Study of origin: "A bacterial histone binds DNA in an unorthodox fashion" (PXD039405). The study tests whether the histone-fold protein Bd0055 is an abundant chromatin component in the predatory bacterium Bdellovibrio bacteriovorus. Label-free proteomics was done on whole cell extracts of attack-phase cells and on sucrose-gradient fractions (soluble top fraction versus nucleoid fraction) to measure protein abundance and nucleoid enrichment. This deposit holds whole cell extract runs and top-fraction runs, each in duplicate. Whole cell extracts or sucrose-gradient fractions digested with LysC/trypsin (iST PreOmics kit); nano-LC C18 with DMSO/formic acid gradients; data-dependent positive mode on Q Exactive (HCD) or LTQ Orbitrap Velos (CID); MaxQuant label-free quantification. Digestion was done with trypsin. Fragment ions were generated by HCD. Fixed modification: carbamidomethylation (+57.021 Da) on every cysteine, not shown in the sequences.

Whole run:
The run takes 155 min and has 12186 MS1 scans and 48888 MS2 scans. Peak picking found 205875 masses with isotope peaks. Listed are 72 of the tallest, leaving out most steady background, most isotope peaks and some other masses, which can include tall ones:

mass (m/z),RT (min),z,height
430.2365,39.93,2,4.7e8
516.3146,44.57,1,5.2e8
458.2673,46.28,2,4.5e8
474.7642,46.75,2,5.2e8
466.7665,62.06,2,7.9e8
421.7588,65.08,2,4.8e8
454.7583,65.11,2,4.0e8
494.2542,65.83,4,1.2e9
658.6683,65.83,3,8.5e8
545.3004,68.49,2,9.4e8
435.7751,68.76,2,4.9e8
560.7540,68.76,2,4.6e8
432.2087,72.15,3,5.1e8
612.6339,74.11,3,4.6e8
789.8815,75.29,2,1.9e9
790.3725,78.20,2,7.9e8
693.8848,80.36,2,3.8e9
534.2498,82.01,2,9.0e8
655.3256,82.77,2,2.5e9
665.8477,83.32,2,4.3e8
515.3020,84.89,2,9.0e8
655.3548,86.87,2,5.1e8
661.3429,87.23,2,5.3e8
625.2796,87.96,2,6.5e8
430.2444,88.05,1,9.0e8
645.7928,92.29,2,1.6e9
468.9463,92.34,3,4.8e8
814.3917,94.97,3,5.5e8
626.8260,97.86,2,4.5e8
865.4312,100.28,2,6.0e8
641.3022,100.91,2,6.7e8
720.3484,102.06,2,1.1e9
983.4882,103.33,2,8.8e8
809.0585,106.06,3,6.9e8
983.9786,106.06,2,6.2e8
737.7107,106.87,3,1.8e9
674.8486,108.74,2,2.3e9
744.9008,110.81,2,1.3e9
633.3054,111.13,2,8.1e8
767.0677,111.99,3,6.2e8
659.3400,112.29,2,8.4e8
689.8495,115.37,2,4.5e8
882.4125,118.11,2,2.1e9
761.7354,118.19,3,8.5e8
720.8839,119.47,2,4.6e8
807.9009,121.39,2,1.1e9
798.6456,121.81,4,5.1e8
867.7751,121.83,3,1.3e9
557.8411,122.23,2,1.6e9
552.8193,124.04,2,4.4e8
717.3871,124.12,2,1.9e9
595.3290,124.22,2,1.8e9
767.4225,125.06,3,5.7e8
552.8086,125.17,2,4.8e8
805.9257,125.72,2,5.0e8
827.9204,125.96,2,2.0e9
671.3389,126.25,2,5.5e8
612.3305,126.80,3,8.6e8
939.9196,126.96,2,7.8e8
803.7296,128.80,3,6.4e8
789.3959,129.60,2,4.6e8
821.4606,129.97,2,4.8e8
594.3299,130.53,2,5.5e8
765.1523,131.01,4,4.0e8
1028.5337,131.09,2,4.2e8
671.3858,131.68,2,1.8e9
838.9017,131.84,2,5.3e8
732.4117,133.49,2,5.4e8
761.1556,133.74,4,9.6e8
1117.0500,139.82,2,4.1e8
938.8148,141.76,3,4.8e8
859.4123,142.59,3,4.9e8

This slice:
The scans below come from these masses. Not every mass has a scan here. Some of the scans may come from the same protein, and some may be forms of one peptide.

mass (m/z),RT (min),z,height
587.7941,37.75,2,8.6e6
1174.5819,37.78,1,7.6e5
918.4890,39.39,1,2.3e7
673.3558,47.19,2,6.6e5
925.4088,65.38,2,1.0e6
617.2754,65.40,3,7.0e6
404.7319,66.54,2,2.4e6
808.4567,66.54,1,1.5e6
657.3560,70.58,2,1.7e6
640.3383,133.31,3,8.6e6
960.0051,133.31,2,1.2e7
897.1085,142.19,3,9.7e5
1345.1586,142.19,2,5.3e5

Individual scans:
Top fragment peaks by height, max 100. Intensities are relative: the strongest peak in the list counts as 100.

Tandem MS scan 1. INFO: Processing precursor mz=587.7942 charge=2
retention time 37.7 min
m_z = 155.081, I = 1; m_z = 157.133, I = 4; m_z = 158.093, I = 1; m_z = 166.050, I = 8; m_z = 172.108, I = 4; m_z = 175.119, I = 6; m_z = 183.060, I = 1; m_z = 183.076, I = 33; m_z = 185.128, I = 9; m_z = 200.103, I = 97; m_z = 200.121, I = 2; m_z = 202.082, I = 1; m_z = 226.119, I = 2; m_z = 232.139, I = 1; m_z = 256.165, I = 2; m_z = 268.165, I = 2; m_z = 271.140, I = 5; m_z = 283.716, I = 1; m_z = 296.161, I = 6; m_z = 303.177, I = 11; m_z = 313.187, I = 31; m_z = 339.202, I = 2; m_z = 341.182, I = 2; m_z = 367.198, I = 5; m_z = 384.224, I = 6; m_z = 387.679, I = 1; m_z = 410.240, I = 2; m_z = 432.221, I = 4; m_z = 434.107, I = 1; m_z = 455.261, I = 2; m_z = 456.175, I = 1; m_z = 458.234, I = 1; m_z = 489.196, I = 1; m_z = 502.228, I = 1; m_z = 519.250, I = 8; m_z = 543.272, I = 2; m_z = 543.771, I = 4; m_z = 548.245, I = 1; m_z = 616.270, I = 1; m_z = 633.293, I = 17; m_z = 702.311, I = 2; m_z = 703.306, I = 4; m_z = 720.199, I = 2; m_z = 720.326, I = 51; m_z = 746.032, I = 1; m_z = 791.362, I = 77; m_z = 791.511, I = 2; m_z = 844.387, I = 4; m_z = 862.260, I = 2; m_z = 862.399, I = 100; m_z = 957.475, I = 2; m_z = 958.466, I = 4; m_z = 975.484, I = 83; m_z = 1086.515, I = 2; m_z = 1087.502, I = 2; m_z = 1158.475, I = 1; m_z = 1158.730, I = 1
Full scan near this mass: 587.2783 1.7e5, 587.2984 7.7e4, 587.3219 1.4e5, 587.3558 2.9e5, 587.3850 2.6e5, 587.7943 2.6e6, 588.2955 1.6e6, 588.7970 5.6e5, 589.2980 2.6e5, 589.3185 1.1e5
Explained peaks: 157.133 is int LA-CO; 158.093 is y1-NH3; 172.108 is a2; 175.119 is y1; 183.076 is b2-NH3; 185.128 is int LA; 200.103 is b2; 202.082 is int SN; 232.139 is y2; 256.165 is int LAA; 296.161 is b3-NH3; 303.177 is y3; 313.187 is b3; 367.198 is b4-NH3; 384.224 is b4; 432.221 is y4; 455.261 is b5; 502.228 is y5-NH3; 519.250 is y5; 543.272 is y11-H2O++; 616.270 is y6-NH3; 633.293 is y6; 702.311 is y7-H2O; 703.306 is y7-NH3; 720.326 is y7; 791.362 is y8; 844.387 is y9-H2O; 862.399 is y9; 957.475 is y10-H2O; 958.466 is y10-NH3; 975.484 is y10; 1086.515 is y11-NH3
Match: AQLAASNSEAGR
Assignment confidence: near certain

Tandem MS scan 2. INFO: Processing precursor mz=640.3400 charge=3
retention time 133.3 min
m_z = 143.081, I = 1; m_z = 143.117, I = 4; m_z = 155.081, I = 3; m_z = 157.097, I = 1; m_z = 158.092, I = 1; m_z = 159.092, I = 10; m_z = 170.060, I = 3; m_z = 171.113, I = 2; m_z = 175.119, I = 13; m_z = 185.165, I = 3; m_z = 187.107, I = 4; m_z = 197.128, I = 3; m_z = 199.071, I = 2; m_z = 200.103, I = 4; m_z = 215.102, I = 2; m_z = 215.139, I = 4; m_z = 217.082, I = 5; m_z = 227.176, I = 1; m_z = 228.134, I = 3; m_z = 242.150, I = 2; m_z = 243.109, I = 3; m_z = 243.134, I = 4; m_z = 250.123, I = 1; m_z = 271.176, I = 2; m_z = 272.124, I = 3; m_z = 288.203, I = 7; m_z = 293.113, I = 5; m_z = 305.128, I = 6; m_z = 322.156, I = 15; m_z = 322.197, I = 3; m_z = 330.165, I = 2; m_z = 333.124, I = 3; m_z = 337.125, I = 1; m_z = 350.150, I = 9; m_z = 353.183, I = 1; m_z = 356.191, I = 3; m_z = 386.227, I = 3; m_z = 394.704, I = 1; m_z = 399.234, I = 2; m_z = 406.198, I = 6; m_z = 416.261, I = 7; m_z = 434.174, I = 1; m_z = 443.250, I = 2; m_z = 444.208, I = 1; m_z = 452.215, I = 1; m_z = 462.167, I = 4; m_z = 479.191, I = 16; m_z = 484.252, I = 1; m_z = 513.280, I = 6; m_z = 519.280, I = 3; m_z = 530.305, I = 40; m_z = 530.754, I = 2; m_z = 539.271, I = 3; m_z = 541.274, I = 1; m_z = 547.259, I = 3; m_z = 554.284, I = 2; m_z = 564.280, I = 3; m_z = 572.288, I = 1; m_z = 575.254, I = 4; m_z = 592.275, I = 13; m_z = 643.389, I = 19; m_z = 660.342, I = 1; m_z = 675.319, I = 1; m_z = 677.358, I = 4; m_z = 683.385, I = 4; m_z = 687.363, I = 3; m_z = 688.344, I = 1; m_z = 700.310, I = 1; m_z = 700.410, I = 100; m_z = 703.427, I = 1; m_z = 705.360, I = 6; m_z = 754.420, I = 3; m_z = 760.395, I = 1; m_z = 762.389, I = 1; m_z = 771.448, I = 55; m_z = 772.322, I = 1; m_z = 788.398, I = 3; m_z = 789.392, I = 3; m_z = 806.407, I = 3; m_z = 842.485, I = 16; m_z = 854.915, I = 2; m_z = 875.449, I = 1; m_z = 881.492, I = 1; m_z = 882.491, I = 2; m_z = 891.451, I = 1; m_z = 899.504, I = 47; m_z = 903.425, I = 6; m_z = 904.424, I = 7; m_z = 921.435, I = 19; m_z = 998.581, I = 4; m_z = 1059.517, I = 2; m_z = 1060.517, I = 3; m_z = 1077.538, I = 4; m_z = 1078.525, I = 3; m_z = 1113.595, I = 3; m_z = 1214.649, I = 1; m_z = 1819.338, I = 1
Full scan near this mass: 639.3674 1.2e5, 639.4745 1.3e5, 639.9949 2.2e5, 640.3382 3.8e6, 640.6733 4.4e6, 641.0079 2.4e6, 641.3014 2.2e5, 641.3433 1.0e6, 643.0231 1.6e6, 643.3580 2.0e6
Explained peaks: 143.081 is int AA; 143.117 is int GL-CO; 157.097 is int VG; 158.092 is y1-NH3; 159.092 is immonium W; 171.113 is int GL; 175.119 is y1; 187.107 is int DV-CO; 197.128 is int LT-H2O; 199.071 is int TD-H2O; 200.103 is int GAA; 215.102 is int DV; 215.139 is int LT; 217.082 is int TD; 227.176 is int LL; 228.134 is int LN; 242.150 is int QL; 243.109 is int NQ; 243.134 is int EL; 271.176 is y2-NH3; 272.124 is int DVG; 288.203 is y2; 293.113 is int YE; 322.156 is a2; 322.197 is y5++; 330.165 is int LTD; 350.150 is b2; 356.191 is int LNQ; 386.227 is y7++; 399.234 is y3-NH3; 406.198 is int YEL; 416.261 is y3; 443.250 is int LLTD; 479.191 is b3; 513.280 is y4-NH3; 519.280 is int YELL; 530.305 is y4; 564.280 is a4; 592.275 is b4; 643.389 is y5; 683.385 is y6-NH3; 700.410 is y6; 705.360 is b5; 754.420 is y7-NH3; 771.448 is y7; 788.398 is b6-H2O; 806.407 is b6; 842.485 is y8; 899.504 is y9; 903.425 is b7-H2O; 921.435 is b7; 998.581 is y10; 1059.517 is b9-H2O; 1060.517 is b9-H2O iso1; 1113.595 is y11; 1214.649 is y12
Match: WYELLTDVGAAGLNQLR
Assignment confidence: near certain

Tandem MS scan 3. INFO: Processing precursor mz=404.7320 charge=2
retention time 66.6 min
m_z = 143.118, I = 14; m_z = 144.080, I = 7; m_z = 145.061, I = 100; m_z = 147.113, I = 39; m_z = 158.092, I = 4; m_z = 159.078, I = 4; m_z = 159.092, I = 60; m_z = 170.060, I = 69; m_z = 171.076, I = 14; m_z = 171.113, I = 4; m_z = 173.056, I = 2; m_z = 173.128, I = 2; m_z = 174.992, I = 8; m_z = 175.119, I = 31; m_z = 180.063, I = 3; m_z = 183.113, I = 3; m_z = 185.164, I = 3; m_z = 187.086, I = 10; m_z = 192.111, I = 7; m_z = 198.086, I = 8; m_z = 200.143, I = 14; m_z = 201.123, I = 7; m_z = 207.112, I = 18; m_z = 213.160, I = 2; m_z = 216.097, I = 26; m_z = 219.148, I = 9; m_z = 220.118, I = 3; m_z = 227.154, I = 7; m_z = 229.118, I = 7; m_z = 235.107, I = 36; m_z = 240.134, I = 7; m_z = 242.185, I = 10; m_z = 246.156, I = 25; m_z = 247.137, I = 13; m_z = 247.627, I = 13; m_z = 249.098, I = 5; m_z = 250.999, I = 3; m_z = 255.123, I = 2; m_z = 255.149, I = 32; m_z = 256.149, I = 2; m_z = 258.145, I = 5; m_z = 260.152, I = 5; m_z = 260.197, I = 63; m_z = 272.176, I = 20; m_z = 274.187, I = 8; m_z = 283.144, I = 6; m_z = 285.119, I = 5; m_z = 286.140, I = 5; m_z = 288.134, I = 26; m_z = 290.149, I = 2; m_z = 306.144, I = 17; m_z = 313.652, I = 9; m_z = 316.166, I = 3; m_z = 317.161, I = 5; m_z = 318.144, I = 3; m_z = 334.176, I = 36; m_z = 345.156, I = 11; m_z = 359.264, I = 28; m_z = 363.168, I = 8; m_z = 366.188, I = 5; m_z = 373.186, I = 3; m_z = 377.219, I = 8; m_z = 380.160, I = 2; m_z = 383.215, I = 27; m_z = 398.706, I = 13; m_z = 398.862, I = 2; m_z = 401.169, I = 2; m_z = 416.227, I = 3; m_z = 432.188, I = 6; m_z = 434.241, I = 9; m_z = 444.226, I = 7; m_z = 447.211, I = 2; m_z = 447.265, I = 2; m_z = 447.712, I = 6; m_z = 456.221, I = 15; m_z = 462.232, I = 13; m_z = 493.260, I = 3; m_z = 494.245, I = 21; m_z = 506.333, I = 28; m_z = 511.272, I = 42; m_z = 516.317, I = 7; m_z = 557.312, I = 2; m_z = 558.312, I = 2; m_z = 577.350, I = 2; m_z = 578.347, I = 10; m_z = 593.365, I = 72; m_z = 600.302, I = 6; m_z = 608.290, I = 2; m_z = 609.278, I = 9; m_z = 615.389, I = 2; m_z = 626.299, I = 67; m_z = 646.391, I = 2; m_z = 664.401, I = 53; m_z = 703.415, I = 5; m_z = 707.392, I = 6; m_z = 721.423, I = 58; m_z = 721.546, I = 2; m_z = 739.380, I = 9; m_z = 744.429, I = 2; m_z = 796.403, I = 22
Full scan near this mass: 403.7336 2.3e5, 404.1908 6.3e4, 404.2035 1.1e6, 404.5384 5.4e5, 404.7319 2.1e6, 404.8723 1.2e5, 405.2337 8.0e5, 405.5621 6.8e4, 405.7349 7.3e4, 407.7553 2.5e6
Explained peaks: 145.061 is b2; 147.113 is y1; 198.086 is b3-H2O; 216.097 is b3; 242.185 is y2-H2O; 260.197 is y2; 285.119 is b4-H2O; 288.134 is int ASF-H2O; 306.144 is int ASF; 316.166 is int SFV-H2O; 334.176 is int SFV; 359.264 is y3; 363.168 is int GASF; 432.188 is b5-H2O; 506.333 is y4; 593.365 is y5; 646.391 is y6-H2O; 664.401 is y6; 703.415 is y7-H2O; 721.423 is y7
Match: SGASFVLK
Assignment confidence: near certain

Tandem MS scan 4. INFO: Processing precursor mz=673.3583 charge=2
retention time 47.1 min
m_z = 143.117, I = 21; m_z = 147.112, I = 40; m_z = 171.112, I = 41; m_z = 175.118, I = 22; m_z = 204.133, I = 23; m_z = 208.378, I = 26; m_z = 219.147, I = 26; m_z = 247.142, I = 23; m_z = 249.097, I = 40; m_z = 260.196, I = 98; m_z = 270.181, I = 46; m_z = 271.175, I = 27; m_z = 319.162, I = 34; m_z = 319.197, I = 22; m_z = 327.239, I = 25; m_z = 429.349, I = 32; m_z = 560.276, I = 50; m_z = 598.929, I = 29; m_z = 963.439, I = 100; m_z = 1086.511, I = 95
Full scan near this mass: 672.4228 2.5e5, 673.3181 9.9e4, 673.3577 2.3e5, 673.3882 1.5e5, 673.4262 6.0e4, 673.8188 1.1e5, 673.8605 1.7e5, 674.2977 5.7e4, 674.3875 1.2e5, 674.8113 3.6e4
Explained peaks: no ion series assigned
Match: none found

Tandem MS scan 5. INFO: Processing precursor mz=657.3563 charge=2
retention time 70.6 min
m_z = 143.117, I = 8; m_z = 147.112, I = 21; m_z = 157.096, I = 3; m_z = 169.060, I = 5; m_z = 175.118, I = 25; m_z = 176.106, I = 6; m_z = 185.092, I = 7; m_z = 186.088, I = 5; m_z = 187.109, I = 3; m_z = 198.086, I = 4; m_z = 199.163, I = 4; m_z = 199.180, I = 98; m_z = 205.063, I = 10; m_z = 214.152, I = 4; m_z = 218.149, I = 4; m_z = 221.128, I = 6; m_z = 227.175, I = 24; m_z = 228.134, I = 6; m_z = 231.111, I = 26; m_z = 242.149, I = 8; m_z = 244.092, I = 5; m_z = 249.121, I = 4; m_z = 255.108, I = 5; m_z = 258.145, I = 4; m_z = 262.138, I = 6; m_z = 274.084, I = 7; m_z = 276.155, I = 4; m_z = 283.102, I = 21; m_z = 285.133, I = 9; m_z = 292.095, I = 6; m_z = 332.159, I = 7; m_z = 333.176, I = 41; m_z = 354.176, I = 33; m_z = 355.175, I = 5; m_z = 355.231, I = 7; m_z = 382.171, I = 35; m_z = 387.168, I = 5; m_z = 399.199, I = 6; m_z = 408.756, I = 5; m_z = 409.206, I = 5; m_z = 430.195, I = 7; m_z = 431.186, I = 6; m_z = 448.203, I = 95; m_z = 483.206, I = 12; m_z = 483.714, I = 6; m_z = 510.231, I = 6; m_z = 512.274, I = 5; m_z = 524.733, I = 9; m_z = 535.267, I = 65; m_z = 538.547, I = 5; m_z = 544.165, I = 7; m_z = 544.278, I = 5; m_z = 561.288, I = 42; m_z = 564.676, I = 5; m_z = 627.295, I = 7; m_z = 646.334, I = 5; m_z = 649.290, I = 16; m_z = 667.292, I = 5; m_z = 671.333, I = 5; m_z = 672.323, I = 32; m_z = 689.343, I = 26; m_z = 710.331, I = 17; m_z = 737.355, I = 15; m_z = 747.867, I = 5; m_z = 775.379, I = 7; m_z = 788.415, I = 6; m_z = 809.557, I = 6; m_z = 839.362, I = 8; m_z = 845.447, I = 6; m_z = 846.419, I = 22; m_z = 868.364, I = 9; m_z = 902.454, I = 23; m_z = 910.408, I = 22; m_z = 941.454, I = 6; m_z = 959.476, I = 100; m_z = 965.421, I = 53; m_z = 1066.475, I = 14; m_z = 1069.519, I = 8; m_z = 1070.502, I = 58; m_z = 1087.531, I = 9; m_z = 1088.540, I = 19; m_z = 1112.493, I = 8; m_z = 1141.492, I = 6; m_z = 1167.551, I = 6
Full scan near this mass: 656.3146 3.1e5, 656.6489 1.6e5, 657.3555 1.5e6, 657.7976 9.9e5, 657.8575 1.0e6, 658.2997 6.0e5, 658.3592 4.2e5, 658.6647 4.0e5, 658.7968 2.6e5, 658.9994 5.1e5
Explained peaks: 147.112 is y1; 157.096 is int GV; 186.088 is int QG; 199.180 is a2; 227.175 is b2; 228.134 is int VQ; 242.149 is int IQ; 258.145 is y2-H2O; 276.155 is y2; 333.176 is y3; 355.231 is b3; 430.195 is y4-H2O; 448.203 is y4; 535.267 is y11-H2O++; 544.278 is y11++; 561.288 is y5; 671.333 is y6-H2O; 672.323 is y6-NH3; 689.343 is y6; 788.415 is y7; 845.447 is y8; 902.454 is y9; 941.454 is y10-H2O; 959.476 is y10; 1069.519 is y11-H2O; 1070.502 is y11-NH3; 1087.531 is y11
Match: LIQGGGVQIDGEK
Assignment confidence: near certain
Likely interfering peptide: FTTPSNEEFDK (2+), giving 249.121 is b2; 262.138 is y2; 409.206 is y3; 667.292 is y5; 868.364 is y7; 965.421 is y8

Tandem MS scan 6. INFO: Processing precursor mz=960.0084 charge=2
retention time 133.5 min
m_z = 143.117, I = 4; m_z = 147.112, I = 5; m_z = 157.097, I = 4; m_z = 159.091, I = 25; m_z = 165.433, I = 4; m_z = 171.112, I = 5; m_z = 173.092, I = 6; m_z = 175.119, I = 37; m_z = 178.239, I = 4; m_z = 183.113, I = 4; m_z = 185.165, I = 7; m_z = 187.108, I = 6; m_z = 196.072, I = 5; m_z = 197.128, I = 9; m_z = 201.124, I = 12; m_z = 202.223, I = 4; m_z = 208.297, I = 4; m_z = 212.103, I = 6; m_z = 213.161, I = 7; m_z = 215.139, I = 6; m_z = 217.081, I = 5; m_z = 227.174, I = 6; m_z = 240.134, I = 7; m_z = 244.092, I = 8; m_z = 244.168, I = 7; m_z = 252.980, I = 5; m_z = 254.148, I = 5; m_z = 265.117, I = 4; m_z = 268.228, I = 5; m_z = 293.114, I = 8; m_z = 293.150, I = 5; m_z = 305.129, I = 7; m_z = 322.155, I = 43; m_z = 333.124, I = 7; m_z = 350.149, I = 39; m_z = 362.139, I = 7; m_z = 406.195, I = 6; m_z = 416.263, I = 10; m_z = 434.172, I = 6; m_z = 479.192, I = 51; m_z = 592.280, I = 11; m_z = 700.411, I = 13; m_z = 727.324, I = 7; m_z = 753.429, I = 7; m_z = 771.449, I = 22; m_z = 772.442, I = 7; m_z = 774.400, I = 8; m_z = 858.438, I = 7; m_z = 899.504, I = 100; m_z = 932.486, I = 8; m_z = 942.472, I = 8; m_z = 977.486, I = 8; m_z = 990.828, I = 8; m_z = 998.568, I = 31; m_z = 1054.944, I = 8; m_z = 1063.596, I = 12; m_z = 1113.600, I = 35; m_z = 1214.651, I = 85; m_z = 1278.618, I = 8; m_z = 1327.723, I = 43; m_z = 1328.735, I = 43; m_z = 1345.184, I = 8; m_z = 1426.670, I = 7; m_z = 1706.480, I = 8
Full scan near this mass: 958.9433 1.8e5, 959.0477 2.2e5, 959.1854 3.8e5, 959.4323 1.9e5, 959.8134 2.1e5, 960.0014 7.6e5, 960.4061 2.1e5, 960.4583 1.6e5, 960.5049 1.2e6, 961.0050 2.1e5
Same neutral mass as scan 2, in a different charge state and at about the same time. Shared peaks include that scan's y1, y3, y6, y7, y9, y10, y11 and y12.
Explained peaks: 143.117 is int GL-CO; 157.097 is int VG; 159.091 is immonium W; 171.112 is int GL; 175.119 is y1; 197.128 is int LT-H2O; 215.139 is int LT; 217.081 is int TD; 227.174 is int LL; 265.117 is int YE-CO; 293.114 is int YE; 322.155 is a2; 350.149 is b2; 406.195 is int YEL; 416.263 is y3; 479.192 is b3; 592.280 is b4; 700.411 is y6; 771.449 is y7; 899.504 is y9; 998.568 is y10; 1113.600 is y11; 1214.651 is y12; 1327.723 is y13; 1328.735 is y13 iso1
Match: WYELLTDVGAAGLNQLR
Assignment confidence: near certain

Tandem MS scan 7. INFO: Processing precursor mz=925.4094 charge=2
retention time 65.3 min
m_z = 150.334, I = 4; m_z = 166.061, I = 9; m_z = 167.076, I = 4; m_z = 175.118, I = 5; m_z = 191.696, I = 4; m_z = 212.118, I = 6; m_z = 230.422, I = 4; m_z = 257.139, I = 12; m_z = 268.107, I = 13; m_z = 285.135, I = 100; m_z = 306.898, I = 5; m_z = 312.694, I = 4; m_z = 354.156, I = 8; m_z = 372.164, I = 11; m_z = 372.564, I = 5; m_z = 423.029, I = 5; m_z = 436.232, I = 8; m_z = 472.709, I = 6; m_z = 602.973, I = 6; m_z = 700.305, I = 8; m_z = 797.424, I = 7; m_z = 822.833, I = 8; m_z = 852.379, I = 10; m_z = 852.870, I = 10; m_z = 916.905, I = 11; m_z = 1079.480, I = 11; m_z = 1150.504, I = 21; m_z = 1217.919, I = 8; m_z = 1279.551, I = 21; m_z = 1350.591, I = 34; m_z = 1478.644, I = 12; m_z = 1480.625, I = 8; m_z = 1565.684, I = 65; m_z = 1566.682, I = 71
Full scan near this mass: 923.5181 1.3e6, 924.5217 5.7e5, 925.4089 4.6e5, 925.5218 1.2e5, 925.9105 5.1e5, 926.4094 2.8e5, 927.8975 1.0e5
Explained peaks: 175.118 is y1; 257.139 is a2; 285.135 is b2; 354.156 is b3-H2O; 372.164 is b3; 436.232 is y3; 700.305 is b6; 916.905 is prec-NH3++; 1079.480 is y9; 1150.504 is y10; 1279.551 is y11; 1350.591 is y12; 1478.644 is y13; 1565.684 is y14; 1566.682 is y14 iso1
Match: FHSQAEAQAAEDEFNR
Assignment confidence: near certain

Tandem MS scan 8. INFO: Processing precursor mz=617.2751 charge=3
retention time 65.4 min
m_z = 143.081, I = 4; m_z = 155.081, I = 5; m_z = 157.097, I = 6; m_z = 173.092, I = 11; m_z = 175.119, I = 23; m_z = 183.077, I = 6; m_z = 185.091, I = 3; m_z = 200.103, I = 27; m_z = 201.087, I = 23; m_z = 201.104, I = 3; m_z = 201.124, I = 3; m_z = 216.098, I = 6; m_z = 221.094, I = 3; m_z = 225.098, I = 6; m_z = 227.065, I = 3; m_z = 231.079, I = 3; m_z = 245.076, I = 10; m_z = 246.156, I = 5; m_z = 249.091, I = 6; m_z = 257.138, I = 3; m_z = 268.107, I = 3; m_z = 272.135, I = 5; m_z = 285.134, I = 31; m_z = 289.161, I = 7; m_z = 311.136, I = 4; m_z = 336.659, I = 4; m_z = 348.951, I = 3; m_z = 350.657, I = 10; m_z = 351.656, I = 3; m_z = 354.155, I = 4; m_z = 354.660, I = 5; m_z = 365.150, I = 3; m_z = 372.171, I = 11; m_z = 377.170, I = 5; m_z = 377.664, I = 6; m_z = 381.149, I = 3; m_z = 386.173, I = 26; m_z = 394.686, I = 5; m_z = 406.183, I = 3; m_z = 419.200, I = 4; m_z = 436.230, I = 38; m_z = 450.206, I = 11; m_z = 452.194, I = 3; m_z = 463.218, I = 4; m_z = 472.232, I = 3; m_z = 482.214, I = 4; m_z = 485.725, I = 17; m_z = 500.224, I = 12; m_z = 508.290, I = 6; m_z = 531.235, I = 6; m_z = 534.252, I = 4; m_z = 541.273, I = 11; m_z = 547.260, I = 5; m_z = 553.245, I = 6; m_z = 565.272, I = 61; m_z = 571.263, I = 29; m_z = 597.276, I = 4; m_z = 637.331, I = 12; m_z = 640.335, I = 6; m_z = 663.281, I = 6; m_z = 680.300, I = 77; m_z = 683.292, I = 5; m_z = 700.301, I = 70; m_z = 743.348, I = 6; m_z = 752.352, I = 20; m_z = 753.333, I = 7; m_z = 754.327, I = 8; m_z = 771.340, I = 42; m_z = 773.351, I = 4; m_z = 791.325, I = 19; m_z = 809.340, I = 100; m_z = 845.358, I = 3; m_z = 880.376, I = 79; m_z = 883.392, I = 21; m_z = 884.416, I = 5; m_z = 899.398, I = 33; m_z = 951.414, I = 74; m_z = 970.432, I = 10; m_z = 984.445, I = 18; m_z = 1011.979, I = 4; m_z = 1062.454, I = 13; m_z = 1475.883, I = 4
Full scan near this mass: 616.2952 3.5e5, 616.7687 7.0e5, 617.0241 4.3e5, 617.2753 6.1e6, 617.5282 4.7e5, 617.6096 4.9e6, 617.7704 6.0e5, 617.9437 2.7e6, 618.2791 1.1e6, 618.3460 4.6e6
The same neutral mass as scan 7, in a different charge state and at about the same time. Recurring here: scan 7's b2, b3, b6, y1 and y3.
Explained peaks: 143.081 is int AA; 173.092 is int AE-CO; 175.119 is y1; 183.077 is int AE-H2O; 200.103 is int QA; 201.087 is int AE; 201.104 is int QA iso1; 216.098 is int SQ; 225.098 is int HS; 227.065 is int ED-H2O; 245.076 is int ED; 257.138 is a2; 272.135 is y2-NH3; 285.134 is b2; 289.161 is y2; 350.657 is b6++; 354.155 is b3-H2O; 372.171 is b3; 377.170 is b7-H2O++; 377.664 is b7-NH3++; 386.173 is b7++; 419.200 is y3-NH3; 436.230 is y3; 450.206 is b8++; 472.232 is a4; 482.214 is b4-H2O; 485.725 is b9++; 500.224 is b4; 531.235 is y9-H2O++; 547.260 is y4-H2O; 553.245 is b5-H2O; 565.272 is y4; 571.263 is b5; 663.281 is y5-NH3; 680.300 is y5; 700.301 is b6; 743.348 is a7; 753.333 is b7-H2O; 771.340 is b7; 791.325 is y6-H2O; 809.340 is y6; 880.376 is y7; 899.398 is b8; 951.414 is y8; 970.432 is b9; 1062.454 is y9-NH3
Match: FHSQAEAQAAEDEFNR
Assignment confidence: near certain

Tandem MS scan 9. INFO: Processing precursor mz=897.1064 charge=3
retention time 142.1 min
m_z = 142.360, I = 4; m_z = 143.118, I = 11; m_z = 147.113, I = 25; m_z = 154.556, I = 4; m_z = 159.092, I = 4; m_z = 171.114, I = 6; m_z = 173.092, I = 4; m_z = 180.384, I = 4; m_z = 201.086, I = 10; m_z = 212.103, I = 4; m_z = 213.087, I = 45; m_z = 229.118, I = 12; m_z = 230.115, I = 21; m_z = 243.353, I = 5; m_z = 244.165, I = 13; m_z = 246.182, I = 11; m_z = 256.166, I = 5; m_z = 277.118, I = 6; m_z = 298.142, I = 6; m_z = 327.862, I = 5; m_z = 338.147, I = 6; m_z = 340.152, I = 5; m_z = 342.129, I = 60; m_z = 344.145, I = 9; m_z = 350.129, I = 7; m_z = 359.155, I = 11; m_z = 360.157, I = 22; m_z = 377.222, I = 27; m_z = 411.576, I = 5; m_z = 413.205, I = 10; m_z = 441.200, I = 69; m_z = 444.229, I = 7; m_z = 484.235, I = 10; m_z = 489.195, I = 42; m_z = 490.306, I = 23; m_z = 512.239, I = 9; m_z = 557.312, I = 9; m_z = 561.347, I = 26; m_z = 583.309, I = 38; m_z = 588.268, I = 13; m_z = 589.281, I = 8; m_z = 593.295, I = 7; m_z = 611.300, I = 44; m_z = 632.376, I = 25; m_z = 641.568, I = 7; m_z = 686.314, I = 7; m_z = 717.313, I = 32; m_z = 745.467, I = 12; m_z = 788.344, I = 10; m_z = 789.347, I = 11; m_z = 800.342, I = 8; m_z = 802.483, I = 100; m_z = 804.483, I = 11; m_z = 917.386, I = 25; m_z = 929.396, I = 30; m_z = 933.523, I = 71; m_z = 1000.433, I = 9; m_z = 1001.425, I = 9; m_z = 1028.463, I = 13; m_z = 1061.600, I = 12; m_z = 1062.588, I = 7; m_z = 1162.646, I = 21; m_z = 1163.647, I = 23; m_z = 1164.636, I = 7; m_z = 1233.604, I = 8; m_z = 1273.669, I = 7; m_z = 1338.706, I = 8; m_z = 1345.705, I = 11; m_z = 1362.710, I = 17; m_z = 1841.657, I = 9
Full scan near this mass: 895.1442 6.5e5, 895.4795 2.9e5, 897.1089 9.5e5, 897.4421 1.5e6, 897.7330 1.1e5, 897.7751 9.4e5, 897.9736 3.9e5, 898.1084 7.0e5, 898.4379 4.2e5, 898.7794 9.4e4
Explained peaks: 143.118 is a2; 147.113 is y1; 171.114 is b2; 246.182 is y2; 256.166 is int LAA; 342.129 is int PDE; 344.145 is int DEV; 359.155 is int ETQ; 360.157 is int PDF; 377.222 is y3; 441.200 is int PDEV; 489.195 is int PDFE; 490.306 is y4; 512.239 is b5; 561.347 is y5; 583.309 is a6; 588.268 is int PDFEV; 593.295 is b6-H2O; 611.300 is b6; 632.376 is y6; 717.313 is int PDFEVE; 745.467 is y7; 802.483 is y8; 933.523 is y9; 1061.600 is y10; 1162.646 is y11; 1163.647 is y11 iso1; 1273.669 is y12-H2O; 1345.705 is y13-NH3; 1362.710 is y13
Match: GLPDEVPDFEVEAETQMGLAALMVK
Assignment confidence: near certain

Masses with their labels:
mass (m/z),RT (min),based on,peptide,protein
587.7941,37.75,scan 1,AQLAASNSEAGR,tyrS
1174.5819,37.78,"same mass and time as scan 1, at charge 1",AQLAASNSEAGR,tyrS
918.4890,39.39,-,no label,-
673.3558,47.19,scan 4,no label,-
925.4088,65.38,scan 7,FHSQAEAQAAEDEFNR,tyrS
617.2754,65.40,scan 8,FHSQAEAQAAEDEFNR,tyrS
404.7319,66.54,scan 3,SGASFVLK,tyrS
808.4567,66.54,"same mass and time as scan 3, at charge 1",SGASFVLK,tyrS
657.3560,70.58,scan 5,LIQGGGVQIDGEK,tyrS
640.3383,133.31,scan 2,WYELLTDVGAAGLNQLR,tyrS
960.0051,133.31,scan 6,WYELLTDVGAAGLNQLR,tyrS
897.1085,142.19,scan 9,GLPDEVPDFEVEAETQMGLAALMVK,tyrS
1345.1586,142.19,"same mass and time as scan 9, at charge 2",GLPDEVPDFEVEAETQMGLAALMVK,tyrS

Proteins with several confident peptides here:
- Scans 1, 2, 3, 5, 6, 7, 8 and 9: 6 peptides of Tyrosine--tRNA ligase (tyrS, Q6MNQ2). These scans cover residues 263-279, 304-319, 325-374 and 386-393 of its 405 residues.